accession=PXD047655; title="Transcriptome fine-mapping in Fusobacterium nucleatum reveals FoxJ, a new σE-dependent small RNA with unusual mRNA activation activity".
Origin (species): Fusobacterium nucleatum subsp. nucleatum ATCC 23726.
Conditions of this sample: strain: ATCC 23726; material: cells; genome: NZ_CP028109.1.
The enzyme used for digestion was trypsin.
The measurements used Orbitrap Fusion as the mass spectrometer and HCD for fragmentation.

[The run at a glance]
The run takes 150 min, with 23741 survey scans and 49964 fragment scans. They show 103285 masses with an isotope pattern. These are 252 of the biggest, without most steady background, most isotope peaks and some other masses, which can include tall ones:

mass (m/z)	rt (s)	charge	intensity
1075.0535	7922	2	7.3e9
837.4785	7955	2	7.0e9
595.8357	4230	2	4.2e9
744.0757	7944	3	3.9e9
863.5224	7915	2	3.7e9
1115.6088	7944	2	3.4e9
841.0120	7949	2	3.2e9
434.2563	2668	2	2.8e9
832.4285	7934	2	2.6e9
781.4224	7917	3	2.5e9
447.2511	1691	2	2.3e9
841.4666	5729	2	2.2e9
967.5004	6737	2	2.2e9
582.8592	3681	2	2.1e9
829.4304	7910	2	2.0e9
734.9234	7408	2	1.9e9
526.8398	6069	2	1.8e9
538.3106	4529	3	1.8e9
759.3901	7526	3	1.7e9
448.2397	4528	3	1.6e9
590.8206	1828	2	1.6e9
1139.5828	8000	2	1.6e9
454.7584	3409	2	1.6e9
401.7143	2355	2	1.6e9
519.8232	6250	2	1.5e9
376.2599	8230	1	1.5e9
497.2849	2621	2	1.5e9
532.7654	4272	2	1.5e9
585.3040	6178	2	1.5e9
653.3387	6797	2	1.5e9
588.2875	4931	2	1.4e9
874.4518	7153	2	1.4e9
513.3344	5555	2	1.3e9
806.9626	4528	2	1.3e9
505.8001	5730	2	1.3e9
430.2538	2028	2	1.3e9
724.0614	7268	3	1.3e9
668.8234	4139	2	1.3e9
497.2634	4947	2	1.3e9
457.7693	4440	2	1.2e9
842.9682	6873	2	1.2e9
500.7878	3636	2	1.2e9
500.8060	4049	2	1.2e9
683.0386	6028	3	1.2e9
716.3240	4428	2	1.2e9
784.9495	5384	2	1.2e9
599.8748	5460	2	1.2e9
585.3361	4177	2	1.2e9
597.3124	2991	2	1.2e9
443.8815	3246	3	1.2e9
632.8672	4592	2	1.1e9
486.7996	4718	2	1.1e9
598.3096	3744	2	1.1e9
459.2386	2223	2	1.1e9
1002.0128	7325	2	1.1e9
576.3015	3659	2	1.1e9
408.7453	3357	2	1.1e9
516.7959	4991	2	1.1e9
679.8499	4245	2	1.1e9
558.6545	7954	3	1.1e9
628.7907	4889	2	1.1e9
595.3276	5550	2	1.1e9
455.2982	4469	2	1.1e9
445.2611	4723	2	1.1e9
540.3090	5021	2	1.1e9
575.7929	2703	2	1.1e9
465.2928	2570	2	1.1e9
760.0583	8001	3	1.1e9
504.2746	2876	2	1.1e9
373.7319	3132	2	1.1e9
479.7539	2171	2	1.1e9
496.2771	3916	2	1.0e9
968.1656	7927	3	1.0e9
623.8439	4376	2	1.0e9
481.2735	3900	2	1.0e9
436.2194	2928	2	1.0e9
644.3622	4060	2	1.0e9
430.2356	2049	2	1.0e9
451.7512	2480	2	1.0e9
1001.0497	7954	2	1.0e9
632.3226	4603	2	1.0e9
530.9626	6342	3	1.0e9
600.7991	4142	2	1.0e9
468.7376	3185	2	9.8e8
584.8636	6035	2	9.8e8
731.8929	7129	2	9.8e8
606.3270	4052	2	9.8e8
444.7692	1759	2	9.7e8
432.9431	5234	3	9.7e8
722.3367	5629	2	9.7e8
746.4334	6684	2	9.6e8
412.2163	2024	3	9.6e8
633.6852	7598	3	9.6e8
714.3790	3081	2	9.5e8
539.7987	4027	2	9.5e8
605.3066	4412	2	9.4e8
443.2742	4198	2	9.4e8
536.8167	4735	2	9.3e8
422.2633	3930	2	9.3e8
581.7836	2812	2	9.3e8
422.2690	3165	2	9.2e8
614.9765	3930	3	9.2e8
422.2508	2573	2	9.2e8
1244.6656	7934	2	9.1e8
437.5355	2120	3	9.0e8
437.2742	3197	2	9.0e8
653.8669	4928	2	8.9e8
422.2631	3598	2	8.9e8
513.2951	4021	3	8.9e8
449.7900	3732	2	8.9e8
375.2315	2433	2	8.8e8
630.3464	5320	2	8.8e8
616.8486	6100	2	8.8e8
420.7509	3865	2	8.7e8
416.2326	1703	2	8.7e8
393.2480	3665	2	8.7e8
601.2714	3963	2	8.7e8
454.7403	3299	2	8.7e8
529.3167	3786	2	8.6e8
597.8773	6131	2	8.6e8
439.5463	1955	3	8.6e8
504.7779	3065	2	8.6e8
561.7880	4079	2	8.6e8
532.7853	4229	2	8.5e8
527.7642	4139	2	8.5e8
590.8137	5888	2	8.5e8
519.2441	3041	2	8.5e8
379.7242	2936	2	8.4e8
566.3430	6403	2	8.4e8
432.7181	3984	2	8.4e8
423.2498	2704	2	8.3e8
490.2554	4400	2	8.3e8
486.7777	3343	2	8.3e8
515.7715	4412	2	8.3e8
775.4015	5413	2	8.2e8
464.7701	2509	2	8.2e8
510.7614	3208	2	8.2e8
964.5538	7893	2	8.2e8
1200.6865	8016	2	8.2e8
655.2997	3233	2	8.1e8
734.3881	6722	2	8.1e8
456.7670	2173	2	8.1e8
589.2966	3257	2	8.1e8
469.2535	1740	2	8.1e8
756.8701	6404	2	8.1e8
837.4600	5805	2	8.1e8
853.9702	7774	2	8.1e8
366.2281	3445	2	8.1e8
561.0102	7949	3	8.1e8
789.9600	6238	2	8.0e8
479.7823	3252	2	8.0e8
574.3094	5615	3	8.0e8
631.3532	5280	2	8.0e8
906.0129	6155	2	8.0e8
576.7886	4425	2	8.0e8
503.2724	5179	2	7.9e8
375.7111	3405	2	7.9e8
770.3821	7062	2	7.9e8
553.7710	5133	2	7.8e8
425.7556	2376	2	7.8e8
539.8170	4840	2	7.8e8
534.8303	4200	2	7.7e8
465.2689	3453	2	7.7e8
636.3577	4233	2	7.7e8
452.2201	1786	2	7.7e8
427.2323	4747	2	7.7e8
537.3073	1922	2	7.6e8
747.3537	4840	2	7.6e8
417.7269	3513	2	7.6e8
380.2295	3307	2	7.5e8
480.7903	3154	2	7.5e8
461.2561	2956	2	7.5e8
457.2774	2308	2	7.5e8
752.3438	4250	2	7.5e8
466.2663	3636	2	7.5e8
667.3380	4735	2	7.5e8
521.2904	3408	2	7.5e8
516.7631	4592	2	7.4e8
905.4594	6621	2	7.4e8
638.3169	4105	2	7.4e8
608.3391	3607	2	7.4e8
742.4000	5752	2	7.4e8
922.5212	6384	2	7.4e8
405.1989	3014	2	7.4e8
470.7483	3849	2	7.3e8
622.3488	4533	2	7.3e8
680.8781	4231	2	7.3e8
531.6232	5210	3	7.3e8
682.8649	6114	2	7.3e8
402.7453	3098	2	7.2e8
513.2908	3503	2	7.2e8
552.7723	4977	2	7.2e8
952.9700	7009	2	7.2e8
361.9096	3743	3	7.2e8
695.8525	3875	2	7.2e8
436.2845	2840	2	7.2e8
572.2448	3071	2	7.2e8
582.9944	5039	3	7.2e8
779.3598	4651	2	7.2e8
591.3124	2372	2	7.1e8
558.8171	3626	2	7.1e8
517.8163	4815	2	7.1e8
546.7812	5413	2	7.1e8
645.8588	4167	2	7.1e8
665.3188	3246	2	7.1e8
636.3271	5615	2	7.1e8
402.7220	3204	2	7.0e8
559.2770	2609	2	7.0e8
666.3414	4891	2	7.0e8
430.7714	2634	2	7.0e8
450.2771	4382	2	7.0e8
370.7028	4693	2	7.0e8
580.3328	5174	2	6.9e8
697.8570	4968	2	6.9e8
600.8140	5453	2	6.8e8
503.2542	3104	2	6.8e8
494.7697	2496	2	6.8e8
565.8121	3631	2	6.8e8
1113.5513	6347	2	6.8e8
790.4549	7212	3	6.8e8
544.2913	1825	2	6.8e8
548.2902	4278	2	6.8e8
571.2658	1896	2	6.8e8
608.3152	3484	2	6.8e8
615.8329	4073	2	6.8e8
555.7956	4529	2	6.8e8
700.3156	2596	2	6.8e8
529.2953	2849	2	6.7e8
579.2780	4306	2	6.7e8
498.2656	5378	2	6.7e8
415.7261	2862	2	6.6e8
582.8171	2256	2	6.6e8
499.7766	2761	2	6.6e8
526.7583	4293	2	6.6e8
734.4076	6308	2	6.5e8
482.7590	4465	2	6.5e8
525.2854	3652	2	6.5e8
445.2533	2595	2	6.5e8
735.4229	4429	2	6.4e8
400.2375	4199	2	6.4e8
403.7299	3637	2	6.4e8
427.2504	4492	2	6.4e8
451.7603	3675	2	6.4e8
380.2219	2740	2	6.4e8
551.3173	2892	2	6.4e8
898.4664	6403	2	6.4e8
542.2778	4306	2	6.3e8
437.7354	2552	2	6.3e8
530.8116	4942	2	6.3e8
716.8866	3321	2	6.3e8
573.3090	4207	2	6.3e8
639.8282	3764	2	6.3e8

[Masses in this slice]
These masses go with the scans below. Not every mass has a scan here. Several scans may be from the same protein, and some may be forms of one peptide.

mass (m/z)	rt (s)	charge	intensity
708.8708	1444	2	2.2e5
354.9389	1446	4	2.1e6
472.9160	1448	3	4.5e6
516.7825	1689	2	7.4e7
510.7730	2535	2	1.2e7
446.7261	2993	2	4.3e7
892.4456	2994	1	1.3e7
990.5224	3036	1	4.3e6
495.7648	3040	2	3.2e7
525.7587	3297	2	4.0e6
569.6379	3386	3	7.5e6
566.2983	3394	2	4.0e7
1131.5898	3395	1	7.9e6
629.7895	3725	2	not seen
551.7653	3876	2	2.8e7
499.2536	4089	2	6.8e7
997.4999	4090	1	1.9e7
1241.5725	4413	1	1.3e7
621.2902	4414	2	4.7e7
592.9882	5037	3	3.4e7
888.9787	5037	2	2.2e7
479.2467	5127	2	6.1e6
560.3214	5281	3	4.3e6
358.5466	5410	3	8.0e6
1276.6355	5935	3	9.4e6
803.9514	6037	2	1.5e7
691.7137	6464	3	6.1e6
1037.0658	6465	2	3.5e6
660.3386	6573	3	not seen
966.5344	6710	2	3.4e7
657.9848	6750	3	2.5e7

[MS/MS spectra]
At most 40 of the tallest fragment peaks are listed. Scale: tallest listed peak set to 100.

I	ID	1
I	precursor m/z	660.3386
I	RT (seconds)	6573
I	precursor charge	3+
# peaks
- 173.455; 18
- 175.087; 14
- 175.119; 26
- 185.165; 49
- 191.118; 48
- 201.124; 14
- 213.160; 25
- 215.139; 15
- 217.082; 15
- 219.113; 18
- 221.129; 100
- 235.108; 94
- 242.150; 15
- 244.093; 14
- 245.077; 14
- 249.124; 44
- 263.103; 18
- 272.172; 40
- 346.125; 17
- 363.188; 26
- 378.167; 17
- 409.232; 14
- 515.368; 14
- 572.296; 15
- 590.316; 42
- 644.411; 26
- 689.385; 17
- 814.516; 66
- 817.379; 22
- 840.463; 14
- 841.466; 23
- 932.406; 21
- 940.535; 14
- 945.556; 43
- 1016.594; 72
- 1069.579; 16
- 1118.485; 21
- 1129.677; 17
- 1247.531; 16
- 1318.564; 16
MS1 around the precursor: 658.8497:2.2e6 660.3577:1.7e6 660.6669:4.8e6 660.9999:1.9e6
Ion assignments: 191.118 [a2], 219.113 [b2], 363.188 [y3], 572.296 [y6-18], 590.316 [y6], 689.385 [y7]
Proposed peptides:
1. AFDDLTGKAEELVGAVTDK (prob. 0.60)

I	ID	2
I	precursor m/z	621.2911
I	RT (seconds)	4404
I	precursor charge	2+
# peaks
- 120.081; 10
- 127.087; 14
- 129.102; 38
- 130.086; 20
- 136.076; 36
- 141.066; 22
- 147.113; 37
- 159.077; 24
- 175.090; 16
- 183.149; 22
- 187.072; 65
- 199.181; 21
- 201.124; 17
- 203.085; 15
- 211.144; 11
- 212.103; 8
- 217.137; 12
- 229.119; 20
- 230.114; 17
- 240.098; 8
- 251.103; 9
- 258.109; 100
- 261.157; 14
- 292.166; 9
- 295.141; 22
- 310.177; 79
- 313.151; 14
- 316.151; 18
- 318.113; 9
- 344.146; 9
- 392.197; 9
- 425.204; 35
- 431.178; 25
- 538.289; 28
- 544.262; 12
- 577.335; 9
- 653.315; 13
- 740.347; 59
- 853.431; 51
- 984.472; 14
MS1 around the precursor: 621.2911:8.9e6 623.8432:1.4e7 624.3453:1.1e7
Ion assignments: 129.102 [y1-18], 130.086 [y1-17], 136.076 [imm. Y], 147.113 [y1], 159.077 [a2], 175.090 [int AM-28], 187.072 [b2], 201.124 [int LS], 203.085 [int AM], 229.119 [int DI], 230.114 [a3], 240.098 [b3-18], 258.109 [b3], 292.166 [y2-18], 310.177 [y2], 316.151 [int LSD], 318.113 [int DAM], 344.146 [int DID], 425.204 [y3], 431.178 [int SDID], 538.289 [y4], 653.315 [y5], 740.347 [y6], 853.431 [y7], 984.472 [y8]
Proposed peptides:
1. ADAMLSDIDYK (prob. 0.99)

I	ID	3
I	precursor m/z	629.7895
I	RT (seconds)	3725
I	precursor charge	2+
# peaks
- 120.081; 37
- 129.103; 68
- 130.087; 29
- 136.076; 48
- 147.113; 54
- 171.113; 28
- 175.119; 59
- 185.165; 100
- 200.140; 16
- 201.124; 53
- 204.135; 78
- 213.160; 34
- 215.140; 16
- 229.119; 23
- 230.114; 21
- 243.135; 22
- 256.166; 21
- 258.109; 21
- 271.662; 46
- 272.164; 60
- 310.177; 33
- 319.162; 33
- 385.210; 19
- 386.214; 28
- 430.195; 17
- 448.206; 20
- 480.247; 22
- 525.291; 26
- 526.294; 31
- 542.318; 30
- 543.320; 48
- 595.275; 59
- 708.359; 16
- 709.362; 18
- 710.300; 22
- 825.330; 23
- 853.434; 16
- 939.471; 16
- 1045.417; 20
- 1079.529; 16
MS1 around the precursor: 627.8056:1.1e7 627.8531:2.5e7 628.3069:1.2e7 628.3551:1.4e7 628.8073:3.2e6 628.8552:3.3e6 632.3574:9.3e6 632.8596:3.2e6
Ion assignments: 129.103 [y1-18], 130.087 [y1-17], 136.076 [imm. Y], 147.113 [y1], 230.114 [a3], 258.109 [b3], 310.177 [y2], 853.434 [y7]
Proposed peptides:
1. ADAM(ox)LSDIDYK selected as M+1 (prob. 0.75)

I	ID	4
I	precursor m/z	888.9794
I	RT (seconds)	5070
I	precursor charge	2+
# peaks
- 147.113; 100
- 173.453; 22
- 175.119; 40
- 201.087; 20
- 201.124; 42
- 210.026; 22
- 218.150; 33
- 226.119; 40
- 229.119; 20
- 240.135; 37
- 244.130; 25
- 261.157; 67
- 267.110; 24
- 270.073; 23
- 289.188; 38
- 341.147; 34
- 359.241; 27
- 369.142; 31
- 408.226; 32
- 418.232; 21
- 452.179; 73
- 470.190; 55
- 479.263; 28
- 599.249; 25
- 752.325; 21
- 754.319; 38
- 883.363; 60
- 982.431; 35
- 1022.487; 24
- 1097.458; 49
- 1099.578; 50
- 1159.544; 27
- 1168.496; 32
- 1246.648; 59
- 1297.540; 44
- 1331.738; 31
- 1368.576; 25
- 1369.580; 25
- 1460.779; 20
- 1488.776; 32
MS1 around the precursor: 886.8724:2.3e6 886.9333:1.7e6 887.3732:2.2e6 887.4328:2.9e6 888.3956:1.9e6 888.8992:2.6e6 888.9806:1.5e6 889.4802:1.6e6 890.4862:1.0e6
Ion assignments: 147.113 [y1], 201.124 [y2-17], 218.150 [y2], 240.135 [b3-18], 289.188 [y3], 418.232 [y4], 1099.578 [b10], 1246.648 [b11], 1460.779 [a13], 1488.776 [b13]
Proposed peptides:
1. ASVLSIRDQEFIEAAK (prob. 0.90)

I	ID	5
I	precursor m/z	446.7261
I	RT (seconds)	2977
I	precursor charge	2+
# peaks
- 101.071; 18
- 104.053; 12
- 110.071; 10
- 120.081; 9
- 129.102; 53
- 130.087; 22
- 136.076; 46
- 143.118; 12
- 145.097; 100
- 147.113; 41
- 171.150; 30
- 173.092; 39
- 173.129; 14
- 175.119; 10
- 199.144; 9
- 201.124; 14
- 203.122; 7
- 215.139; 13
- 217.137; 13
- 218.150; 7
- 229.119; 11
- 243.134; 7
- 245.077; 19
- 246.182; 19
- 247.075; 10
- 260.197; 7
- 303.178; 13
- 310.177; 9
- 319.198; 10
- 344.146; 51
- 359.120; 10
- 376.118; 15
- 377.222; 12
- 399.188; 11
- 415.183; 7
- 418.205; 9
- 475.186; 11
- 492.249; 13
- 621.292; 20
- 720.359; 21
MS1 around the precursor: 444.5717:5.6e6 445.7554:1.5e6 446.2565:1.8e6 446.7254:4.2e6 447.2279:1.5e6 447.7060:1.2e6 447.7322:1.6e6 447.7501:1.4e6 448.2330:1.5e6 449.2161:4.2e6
Ion assignments: 104.053 [imm. M], 129.102 [y1-18], 130.087 [y1-17], 145.097 [a2], 147.113 [y1], 173.092 [b2], 246.182 [y2], 344.146 [int VED], 376.118 [int EDM], 377.222 [y3], 415.183 [int AVED], 475.186 [int VEDM], 492.249 [y4], 621.292 [y5], 720.359 [y6]
Proposed peptides:
1. TAVEDMVK (prob. 0.99)

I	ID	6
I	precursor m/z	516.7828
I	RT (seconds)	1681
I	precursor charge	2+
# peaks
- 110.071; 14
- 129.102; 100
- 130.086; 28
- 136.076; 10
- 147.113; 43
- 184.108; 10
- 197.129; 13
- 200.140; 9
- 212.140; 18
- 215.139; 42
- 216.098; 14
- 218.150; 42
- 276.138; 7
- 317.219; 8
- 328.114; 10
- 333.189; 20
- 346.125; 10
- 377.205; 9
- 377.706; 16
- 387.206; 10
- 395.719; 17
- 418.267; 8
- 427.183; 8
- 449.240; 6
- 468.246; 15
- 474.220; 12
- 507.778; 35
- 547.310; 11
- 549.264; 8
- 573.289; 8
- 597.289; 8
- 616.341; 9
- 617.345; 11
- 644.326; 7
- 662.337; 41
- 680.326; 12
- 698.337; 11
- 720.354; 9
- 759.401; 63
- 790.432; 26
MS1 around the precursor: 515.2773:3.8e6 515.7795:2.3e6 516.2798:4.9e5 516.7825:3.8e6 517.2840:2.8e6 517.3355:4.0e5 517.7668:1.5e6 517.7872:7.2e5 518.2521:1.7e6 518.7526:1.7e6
Ion assignments: 129.102 [y1-18], 130.086 [y1-17], 147.113 [y1], 200.140 [y2-18], 215.139 [a2], 218.150 [y2], 317.219 [y3], 328.114 [int DET-18], 346.125 [int DET], 387.206 [y7-17^2], 395.719 [y7^2], 418.267 [y4], 468.246 [b4-18], 474.220 [int KDET], 507.778 [precursor-18^2], 547.310 [y5], 597.289 [b5-18], 644.326 [y6-18], 662.337 [y6], 698.337 [b6-18], 790.432 [y7]
Proposed peptides:
1. ELKDETVAK (prob. 0.99)

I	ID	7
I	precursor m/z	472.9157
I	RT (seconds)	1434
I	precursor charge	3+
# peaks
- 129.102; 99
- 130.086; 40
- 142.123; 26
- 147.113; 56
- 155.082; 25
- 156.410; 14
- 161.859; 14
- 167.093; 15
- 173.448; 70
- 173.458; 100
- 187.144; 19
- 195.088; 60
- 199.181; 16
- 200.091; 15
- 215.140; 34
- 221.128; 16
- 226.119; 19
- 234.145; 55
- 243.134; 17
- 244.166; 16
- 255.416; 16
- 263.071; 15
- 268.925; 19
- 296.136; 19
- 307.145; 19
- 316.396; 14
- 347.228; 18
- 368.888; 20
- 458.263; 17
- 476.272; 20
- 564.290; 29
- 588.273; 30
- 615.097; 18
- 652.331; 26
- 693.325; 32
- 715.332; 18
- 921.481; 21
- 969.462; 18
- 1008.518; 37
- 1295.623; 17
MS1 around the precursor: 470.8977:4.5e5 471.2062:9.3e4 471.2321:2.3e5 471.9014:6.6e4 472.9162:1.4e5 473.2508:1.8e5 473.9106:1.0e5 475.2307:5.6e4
Ion assignments: 129.102 [y1-18], 130.086 [y1-17], 147.113 [y1], 187.144 [a2], 215.140 [b2], 234.145 [y2], 244.166 [a3], 296.136 [int TGH], 347.228 [y3], 458.263 [y4-18], 476.272 [y4], 564.290 [y10-18^2], 652.331 [y12^2], 921.481 [y8], 1008.518 [y9]
Proposed peptides:
1. LTGHSSTKEELSK (prob. 0.99)

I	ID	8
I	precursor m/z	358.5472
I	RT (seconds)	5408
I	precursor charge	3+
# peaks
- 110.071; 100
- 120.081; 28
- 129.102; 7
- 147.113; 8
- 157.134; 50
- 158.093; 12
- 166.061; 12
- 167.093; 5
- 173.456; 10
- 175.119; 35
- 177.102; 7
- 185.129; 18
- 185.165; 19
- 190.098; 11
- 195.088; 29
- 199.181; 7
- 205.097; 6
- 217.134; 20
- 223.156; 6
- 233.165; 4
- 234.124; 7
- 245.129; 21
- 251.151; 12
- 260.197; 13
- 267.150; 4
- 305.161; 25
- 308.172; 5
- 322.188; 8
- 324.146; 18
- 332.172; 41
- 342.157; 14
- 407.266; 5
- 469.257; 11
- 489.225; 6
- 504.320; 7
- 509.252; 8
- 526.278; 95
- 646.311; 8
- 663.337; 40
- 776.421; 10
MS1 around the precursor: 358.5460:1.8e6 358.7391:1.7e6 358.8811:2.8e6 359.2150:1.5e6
Ion assignments: 110.071 [imm. H], 120.081 [imm. F], 157.134 [a2], 158.093 [y1-17], 167.093 [int HG-28], 175.119 [y1], 177.102 [int GF-28], 185.129 [b2], 195.088 [int HG], 205.097 [int GF], 223.156 [int IH-28], 251.151 [int IH], 305.161 [y2-17], 308.172 [int IHG], 322.188 [y2], 332.172 [y5^2], 342.157 [int HGF], 469.257 [y3], 489.225 [int HGFF], 509.252 [y4-17], 526.278 [y4], 646.311 [y5-17], 663.337 [y5], 776.421 [y6]
Proposed peptides:
1. IALIHGFFR (prob. 0.99)

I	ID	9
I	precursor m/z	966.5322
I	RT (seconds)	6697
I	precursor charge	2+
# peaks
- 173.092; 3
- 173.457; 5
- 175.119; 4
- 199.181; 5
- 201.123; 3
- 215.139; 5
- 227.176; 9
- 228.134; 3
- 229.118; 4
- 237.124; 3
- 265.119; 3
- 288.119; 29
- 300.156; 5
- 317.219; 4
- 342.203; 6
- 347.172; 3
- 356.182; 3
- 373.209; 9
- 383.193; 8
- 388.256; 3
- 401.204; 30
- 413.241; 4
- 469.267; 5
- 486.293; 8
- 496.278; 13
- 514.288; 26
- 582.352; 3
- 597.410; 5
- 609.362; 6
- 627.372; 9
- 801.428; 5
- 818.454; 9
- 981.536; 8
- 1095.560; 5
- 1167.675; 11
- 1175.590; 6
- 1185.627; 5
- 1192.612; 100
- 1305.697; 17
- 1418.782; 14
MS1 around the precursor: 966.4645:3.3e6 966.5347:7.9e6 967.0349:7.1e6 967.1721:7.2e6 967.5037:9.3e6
Ion assignments: 173.092 [b2], 175.119 [y1], 199.181 [int LI-28], 201.123 [int DL-28], 227.176 [int LI], 228.134 [int NL], 229.118 [int DL], 288.119 [b3], 300.156 [int ADL], 342.203 [int DLI], 373.209 [a4], 383.193 [b4-18], 401.204 [b4], 413.241 [int ADLI], 486.293 [a5], 496.278 [b5-18], 514.288 [b5], 609.362 [b6-18], 627.372 [b6], 801.428 [y7-17], 818.454 [y7], 1095.560 [y10], 1175.590 [y11-17], 1192.612 [y11], 1305.697 [y12], 1418.782 [y13]
Proposed peptides:
1. TADLIIIPGGYPGYVNLR (prob. 0.99)

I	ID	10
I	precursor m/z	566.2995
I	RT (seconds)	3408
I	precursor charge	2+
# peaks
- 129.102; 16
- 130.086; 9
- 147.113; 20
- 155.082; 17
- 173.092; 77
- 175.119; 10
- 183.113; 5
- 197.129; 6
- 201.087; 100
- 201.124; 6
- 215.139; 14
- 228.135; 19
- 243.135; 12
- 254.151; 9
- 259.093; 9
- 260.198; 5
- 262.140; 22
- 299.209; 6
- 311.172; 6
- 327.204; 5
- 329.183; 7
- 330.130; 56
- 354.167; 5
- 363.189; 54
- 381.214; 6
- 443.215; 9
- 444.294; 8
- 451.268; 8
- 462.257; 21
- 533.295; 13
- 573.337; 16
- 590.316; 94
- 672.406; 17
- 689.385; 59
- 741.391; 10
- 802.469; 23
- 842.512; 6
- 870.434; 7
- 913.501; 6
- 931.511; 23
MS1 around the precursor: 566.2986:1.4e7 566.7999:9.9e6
Ion assignments: 129.102 [y1-18], 130.086 [y1-17], 147.113 [y1], 173.092 [a2], 183.113 [int VT-18], 201.087 [b2], 201.124 [int VT], 215.139 [int EL-28], 228.135 [int VGA], 243.135 [int EL], 259.093 [int EE], 262.140 [y2], 327.204 [int VGAV], 329.183 [int GAVT], 330.130 [b3], 363.189 [y3], 443.215 [b4], 462.257 [y4], 533.295 [y5], 590.316 [y6], 689.385 [y7], 802.469 [y8], 913.501 [y9-18], 931.511 [y9]
Proposed peptides:
1. AEELVGAVTDK (prob. 0.99)

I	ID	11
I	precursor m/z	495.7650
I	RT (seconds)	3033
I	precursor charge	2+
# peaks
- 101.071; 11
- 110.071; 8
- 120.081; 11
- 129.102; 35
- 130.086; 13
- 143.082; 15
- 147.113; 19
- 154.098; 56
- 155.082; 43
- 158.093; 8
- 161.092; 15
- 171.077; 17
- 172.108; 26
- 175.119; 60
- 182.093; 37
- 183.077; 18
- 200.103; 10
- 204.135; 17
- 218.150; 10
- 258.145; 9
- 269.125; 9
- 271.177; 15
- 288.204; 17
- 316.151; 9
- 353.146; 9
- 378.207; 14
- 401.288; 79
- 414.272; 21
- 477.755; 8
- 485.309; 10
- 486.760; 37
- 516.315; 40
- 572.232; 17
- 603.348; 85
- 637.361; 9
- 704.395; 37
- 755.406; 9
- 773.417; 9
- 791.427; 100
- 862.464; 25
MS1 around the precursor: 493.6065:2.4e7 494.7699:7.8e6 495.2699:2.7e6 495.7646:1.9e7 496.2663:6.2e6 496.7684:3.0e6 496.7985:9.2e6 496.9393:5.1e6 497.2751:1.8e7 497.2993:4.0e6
Ion assignments: 101.071 [a1], 158.093 [y1-17], 172.108 [a2], 175.119 [y1], 182.093 [b2-18], 183.077 [b2-17], 200.103 [b2], 269.125 [b3-18], 271.177 [y2-17], 288.204 [y2], 316.151 [int SDL], 401.288 [y3], 486.760 [precursor-18^2], 516.315 [y4], 572.232 [b6-18], 603.348 [y5], 704.395 [y6], 773.417 [y7-18], 791.427 [y7], 862.464 [y8]
Proposed peptides:
1. QASTSDLLR (prob. 0.99)

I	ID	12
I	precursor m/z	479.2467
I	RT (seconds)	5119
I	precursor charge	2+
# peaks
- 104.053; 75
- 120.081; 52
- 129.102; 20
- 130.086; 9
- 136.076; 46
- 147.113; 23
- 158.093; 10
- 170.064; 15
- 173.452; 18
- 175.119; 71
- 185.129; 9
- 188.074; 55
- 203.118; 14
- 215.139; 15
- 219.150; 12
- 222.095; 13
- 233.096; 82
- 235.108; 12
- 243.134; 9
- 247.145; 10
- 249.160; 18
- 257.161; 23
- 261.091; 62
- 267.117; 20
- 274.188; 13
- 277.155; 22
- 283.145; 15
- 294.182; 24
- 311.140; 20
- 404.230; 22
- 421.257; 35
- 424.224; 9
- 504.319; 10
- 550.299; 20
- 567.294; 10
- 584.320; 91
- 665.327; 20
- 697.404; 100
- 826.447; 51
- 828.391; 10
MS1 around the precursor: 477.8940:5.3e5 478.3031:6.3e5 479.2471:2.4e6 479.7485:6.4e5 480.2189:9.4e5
Ion assignments: 104.053 [imm. M], 120.081 [imm. F], 136.076 [imm. Y], 158.093 [y1-17], 175.119 [y1], 215.139 [int EI-28], 219.150 [int FV-28], 233.096 [a2], 243.134 [int EI], 247.145 [int FV], 249.160 [int IY-28], 257.161 [y2-17], 261.091 [b2], 274.188 [y2], 277.155 [int IY], 283.145 [int YF-28], 311.140 [int YF], 404.230 [y3-17], 421.257 [y3], 424.224 [int IYF], 567.294 [y4-17], 584.320 [y4], 697.404 [y5], 826.447 [y6]
Proposed peptides:
1. MEIYFVR (prob. 0.99)

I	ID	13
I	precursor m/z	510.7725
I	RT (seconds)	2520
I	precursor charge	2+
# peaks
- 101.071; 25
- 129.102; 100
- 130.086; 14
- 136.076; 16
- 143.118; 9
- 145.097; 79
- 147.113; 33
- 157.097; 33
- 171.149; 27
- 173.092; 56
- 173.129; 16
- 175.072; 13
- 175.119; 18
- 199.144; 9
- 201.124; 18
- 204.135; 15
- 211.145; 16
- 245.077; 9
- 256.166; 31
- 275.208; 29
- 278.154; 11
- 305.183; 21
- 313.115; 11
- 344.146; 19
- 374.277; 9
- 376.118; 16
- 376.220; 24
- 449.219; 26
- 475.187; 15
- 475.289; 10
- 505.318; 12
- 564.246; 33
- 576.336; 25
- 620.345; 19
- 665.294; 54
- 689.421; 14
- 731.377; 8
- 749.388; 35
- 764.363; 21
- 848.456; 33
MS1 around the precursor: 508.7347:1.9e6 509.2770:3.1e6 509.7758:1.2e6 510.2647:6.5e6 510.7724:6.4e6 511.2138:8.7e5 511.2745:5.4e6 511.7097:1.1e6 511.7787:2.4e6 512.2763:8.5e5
Relative to scan 5, this peptide measures about 128.09 Da heavier. Recurring here: that scan's b2 and y1. Shifted by that mass: scan 5's y2 to 374.277 (y3 here), y3 to 505.318 (y4 here), y4 to 620.345 (y5 here), y5 to 749.388 (y6 here), y6 to 848.456 (y7 here).
Ion assignments: 129.102 [y1-18], 130.086 [y1-17], 145.097 [a2], 147.113 [y1], 173.092 [b2], 275.208 [y2], 344.146 [int VED], 374.277 [y3], 376.118 [int EDM], 475.187 [int VEDM], 505.318 [y4], 620.345 [y5], 731.377 [y6-18], 749.388 [y6], 848.456 [y7]
Proposed peptides:
1. TAVEDMVKK (prob. 0.99)

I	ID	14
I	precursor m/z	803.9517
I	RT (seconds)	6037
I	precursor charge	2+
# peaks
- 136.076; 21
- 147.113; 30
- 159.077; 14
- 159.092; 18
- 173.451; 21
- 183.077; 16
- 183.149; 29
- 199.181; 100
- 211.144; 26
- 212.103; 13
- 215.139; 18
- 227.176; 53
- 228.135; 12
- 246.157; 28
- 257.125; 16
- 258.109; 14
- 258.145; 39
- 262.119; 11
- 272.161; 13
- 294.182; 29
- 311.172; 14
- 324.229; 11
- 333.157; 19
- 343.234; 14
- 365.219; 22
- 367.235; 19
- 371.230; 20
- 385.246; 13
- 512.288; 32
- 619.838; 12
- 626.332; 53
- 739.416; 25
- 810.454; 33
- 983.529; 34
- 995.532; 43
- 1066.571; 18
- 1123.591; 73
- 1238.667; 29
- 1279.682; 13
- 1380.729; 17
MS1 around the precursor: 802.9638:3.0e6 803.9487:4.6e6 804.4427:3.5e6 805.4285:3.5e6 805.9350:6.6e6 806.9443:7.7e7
Ion assignments: 147.113 [y1], 159.077 [int TG], 199.181 [a2], 215.139 [int IT], 227.176 [b2], 228.135 [int IN], 257.125 [int AGQ], 258.145 [int TGV], 262.119 [int NF], 272.161 [int ITG], 294.182 [y2], 333.157 [int NFA], 365.219 [y3], 367.235 [b4-18], 371.230 [int ITGV], 385.246 [b4], 512.288 [y4], 626.332 [y5], 739.416 [y6], 810.454 [y7], 995.532 [y9], 1066.571 [y10], 1123.591 [y11], 1279.682 [y13], 1380.729 [y14]
Proposed peptides:
1. IITGVGAGQAINFAFK (prob. 0.99)

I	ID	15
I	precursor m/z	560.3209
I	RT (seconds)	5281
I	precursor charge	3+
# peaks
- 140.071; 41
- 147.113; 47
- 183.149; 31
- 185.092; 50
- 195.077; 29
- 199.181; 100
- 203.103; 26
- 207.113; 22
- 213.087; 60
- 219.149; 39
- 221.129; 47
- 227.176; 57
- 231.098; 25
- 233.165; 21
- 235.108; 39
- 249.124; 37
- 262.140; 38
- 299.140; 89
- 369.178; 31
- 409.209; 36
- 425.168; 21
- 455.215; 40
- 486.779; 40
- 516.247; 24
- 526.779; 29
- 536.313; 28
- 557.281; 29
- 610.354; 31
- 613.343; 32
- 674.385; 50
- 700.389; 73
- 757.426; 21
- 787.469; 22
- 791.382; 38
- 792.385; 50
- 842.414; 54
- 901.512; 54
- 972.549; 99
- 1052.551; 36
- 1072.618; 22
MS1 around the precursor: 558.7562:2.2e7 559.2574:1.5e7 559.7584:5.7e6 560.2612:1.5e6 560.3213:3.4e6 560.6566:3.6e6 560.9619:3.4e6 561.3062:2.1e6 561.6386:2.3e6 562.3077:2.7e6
Ion assignments: 199.181 [a2], 227.176 [b2], 526.779 [y9^2], 613.343 [y5], 842.414 [y7], 1052.551 [y9]
Proposed peptides:
1. IILLSSPINDSTLHR (prob. 0.90)
Probably mixed in: ETETFVANIIREEK/3 at m/z 560.29, with 147.113 [y1], 231.098 [b2], 674.385 [y5], 787.469 [y6], 901.512 [y7], 972.549 [y8]

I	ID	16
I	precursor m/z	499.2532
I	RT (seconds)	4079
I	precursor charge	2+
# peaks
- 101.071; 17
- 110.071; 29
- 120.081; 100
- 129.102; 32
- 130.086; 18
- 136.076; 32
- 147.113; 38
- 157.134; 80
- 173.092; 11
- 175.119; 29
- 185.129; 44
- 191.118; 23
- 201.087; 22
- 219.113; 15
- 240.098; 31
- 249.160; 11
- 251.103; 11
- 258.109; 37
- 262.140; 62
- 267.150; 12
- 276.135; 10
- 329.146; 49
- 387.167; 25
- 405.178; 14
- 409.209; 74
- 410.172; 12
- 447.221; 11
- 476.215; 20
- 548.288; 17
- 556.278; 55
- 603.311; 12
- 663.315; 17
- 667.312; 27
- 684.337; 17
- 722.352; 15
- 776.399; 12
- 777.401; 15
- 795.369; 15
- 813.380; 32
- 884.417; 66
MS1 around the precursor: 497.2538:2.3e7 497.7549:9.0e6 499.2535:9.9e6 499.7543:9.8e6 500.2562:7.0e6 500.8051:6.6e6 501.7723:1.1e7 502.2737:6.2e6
Ion assignments: 101.071 [imm. Q], 120.081 [imm. F], 129.102 [y1-18], 130.086 [y1-17], 147.113 [y1], 157.134 [a2], 173.092 [int AE-28], 185.129 [b2], 201.087 [int AE], 240.098 [int EQ-18], 258.109 [int EQ], 262.140 [y2], 276.135 [int QF], 329.146 [int AEQ], 387.167 [int EQF-18], 405.178 [int EQF], 409.209 [y3], 410.172 [int FFD], 476.215 [int AEQF], 556.278 [y4], 667.312 [y5-17], 684.337 [y5], 795.369 [y6-18], 813.380 [y6], 884.417 [y7]
Proposed peptides:
1. IAEQFFDK (prob. 0.99)

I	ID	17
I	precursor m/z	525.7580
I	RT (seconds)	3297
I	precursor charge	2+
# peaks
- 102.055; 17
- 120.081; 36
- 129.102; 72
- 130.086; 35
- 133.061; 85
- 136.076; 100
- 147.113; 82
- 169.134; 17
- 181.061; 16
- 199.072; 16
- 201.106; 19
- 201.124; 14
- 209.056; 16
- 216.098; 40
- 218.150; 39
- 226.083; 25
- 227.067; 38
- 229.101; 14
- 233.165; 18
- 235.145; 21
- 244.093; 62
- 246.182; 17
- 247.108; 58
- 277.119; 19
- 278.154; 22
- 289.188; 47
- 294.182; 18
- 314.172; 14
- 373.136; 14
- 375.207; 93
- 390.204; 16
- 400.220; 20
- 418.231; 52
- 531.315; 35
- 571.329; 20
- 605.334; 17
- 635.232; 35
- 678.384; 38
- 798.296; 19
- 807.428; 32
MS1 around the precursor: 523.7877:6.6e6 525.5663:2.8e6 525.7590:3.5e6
Compared with scan 4, this peptide measures about 726.44 Da lighter. Shared peaks include that scan's y1, y2, y3 and y4. Shifted by that mass: that scan's b10 to 373.136 (b3 here).
Ion assignments: 102.055 [imm. E], 120.081 [imm. F], 129.102 [y1-18], 130.086 [y1-17], 147.113 [y1], 201.106 [y4-17^2], 201.124 [y2-17], 216.098 [a2], 218.150 [y2], 226.083 [b2-18], 227.067 [b2-17], 244.093 [b2], 277.119 [int EF], 289.188 [y3], 314.172 [int IEA], 373.136 [b3], 390.204 [int EFI], 400.220 [y4-18], 418.231 [y4], 531.315 [y5], 678.384 [y6], 807.428 [y7]
Proposed peptides:
1. DQEFIEAAK (prob. 0.99)

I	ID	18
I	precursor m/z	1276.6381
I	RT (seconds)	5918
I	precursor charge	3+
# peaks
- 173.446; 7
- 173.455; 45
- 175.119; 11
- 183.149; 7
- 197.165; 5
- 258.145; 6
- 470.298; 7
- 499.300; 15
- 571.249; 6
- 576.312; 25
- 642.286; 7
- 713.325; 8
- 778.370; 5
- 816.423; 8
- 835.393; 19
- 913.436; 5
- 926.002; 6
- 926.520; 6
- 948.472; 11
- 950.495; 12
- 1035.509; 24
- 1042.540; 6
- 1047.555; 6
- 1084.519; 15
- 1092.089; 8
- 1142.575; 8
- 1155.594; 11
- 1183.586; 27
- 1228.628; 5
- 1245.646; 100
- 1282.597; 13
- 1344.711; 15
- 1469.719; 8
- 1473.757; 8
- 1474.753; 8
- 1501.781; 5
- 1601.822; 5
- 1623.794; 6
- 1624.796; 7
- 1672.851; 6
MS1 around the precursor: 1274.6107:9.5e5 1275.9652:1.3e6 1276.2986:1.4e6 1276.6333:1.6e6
Ion assignments: -
Proposed peptides: unidentified

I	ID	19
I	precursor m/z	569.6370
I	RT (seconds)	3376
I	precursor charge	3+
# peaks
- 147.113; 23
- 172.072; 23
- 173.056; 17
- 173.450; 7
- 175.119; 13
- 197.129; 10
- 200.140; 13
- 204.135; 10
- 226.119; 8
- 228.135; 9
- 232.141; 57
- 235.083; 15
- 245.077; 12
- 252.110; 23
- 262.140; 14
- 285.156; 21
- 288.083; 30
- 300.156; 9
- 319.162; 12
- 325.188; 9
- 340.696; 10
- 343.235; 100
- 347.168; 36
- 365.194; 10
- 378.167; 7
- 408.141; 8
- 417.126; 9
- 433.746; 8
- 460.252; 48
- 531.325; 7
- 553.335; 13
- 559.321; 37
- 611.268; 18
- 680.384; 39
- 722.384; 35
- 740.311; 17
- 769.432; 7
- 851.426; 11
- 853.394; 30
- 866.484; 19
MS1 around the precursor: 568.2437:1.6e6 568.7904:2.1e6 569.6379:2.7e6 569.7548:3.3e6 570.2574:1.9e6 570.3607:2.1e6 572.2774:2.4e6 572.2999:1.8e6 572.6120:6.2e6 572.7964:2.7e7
Ion assignments: 147.113 [y1], 235.083 [b2-17], 252.110 [b2], 365.194 [b3], 433.746 [y7^2], 531.325 [y4], 769.432 [y6], 866.484 [y7]
Proposed peptides:
1. NHIYVDVPTHIDRK (prob. 0.90)
Probably mixed in: NGIIEYEDGK/2 at m/z 569.28, with 172.072 [b2], 204.135 [y2], 285.156 [b3], 319.162 [y3], 611.268 [y5], 740.311 [y6], 853.394 [y7]

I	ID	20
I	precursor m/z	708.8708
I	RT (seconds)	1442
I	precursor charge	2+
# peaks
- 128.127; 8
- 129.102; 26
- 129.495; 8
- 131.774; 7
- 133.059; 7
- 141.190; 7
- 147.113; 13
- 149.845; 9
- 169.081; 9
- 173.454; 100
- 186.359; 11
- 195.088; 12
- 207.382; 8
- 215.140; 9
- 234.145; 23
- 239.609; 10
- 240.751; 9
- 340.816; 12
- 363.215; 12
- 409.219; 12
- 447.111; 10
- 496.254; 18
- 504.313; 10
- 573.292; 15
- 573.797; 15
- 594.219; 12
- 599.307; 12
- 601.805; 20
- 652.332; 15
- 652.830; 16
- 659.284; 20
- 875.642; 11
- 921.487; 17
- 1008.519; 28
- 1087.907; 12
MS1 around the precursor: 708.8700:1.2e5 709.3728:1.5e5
The same neutral mass as scan 7, in a different charge state and at about the same time. Shared peaks include scan 7's b2, y1, y2, y8, y9 and y12^2.
Ion assignments: 129.102 [y1-18], 147.113 [y1], 215.140 [b2], 234.145 [y2], 409.219 [b4], 496.254 [b5], 573.292 [y10^2], 573.797 [y10^2 13C], 601.805 [y11^2], 652.332 [y12^2], 652.830 [y12^2 13C], 921.487 [y8], 1008.519 [y9]
Proposed peptides:
1. LTGHSSTKEELSK (prob. 0.99)

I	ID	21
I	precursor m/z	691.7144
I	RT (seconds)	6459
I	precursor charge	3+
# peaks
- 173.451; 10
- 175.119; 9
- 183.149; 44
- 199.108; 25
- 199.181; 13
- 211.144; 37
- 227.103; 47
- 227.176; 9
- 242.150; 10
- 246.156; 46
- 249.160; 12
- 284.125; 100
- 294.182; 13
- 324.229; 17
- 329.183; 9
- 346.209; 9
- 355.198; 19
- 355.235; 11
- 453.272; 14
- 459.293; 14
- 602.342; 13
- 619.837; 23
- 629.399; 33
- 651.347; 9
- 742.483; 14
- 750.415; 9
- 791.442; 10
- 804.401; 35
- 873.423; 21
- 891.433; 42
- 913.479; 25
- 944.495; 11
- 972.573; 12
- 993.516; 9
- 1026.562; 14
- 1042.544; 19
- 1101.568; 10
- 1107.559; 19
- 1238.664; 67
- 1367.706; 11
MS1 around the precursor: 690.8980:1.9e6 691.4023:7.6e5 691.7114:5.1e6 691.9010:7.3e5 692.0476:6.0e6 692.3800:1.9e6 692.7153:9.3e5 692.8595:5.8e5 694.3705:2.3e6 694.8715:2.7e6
Ion assignments: 329.183 [y3-17], 346.209 [y3], 459.293 [y4], 602.342 [b5], 629.399 [y6], 742.483 [y7], 804.401 [b7], 873.423 [b8-18], 891.433 [b8], 972.573 [y9], 1101.568 [b10]
Proposed peptides:
1. RFQGLSDSPLTELGIIQAK (prob. 0.90)
Probably mixed in: LLQIYVEAIYR/2 at m/z 690.90, with 175.119 [y1], 227.176 [b2], 355.235 [b3], 651.347 [y5], 750.415 [y6], 913.479 [y7], 1026.562 [y8]

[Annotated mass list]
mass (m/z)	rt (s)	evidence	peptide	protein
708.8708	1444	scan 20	LTGHSSTKEELSK	DJ-1 family protein (D5RCL5)
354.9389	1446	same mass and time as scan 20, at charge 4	LTGHSSTKEELSK	DJ-1 family protein (D5RCL5)
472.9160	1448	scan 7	LTGHSSTKEELSK	DJ-1 family protein (D5RCL5)
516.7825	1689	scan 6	ELKDETVAK	Late embryogenesis abundant protein (D5RE16)
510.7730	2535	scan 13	TAVEDMVKK	Uncharacterized protein (D5RBT9)
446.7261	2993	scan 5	TAVEDMVK	Uncharacterized protein (D5RBT9)
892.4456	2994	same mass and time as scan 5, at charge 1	TAVEDMVK	Uncharacterized protein (D5RBT9)
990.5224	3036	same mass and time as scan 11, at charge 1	QASTSDLLR	Uncharacterized protein (D5RBT9)
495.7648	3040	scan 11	QASTSDLLR	Uncharacterized protein (D5RBT9)
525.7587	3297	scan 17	DQEFIEAAK	dppC3
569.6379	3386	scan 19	NHIYVDVPTHIDRK	DJ-1 family protein (D5RCL5)
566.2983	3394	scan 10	AEELVGAVTDK	Late embryogenesis abundant protein (D5RE16)
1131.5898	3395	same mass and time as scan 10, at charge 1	AEELVGAVTDK	Late embryogenesis abundant protein (D5RE16)
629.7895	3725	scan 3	ADAM(ox)LSDIDYK selected as M+1 (uncertain)	DJ-1 family protein (D5RCL5), if the peptide is right
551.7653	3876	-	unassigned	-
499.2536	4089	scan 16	IAEQFFDK	DJ-1 family protein (D5RCL5)
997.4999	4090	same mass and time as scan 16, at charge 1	IAEQFFDK	DJ-1 family protein (D5RCL5)
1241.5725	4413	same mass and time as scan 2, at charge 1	ADAMLSDIDYK	DJ-1 family protein (D5RCL5)
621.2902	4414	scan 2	ADAMLSDIDYK	DJ-1 family protein (D5RCL5)
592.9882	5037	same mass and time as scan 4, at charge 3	ASVLSIRDQEFIEAAK	dppC3
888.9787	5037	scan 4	ASVLSIRDQEFIEAAK	dppC3
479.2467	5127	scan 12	MEIYFVR	Phosphoglycerate mutase family protein (D5RDS7)
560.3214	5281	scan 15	IILLSSPINDSTLHR	GPI inositol-deacylase PGAP1-like alpha/beta domain-containing protein (D5RCM5)
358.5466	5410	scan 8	IALIHGFFR	GPI inositol-deacylase PGAP1-like alpha/beta domain-containing protein (D5RCM5)
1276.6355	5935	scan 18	unassigned	-
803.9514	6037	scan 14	IITGVGAGQAINFAFK	DJ-1 family protein (D5RCL5)
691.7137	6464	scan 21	RFQGLSDSPLTELGIIQAK	Phosphoglycerate mutase family protein (D5RDS7)
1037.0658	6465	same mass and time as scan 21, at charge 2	RFQGLSDSPLTELGIIQAK	Phosphoglycerate mutase family protein (D5RDS7)
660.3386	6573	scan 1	AFDDLTGKAEELVGAVTDK (uncertain)	Late embryogenesis abundant protein (D5RE16), if the peptide is right
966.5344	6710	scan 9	TADLIIIPGGYPGYVNLR	DJ-1 family protein (D5RCL5)
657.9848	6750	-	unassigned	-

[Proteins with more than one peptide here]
- Scans 2, 7, 9, 14, 16, 19 and 20: 6 peptides of DJ-1 family protein (HMPREF0397_0950, D5RCL5). These scans cover residues 51-79 and 119-169 of its 182 residues. Scan 3 may belong here too.
- Scans 4 and 17: 2 peptides of ABC transporter, permease protein (dppC3, D5RBV1). These scans cover residues 171-186 of its 289 residues.
- Scans 5, 11 and 13: 3 peptides of Uncharacterized protein (HMPREF0397_0674, D5RBT9). These scans cover residues 77-94 of its 144 residues.
- Scans 6 and 10: 2 peptides of Late embryogenesis abundant protein (HMPREF0397_1451, D5RE16). These scans cover residues 11-21 and 24-32 of its 96 residues. Scan 1 may belong here too.
- Scans 8 and 15: 2 peptides of GPI inositol-deacylase PGAP1-like alpha/beta domain-containing protein (HMPREF0397_0960, D5RCM5). These scans cover residues 5-13 and 97-111 of its 215 residues.
- Scans 12 and 21: 2 peptides of Phosphoglycerate mutase family protein (HMPREF0397_1362, D5RDS7). These scans cover residues 1-7 and 18-36 of its 206 residues.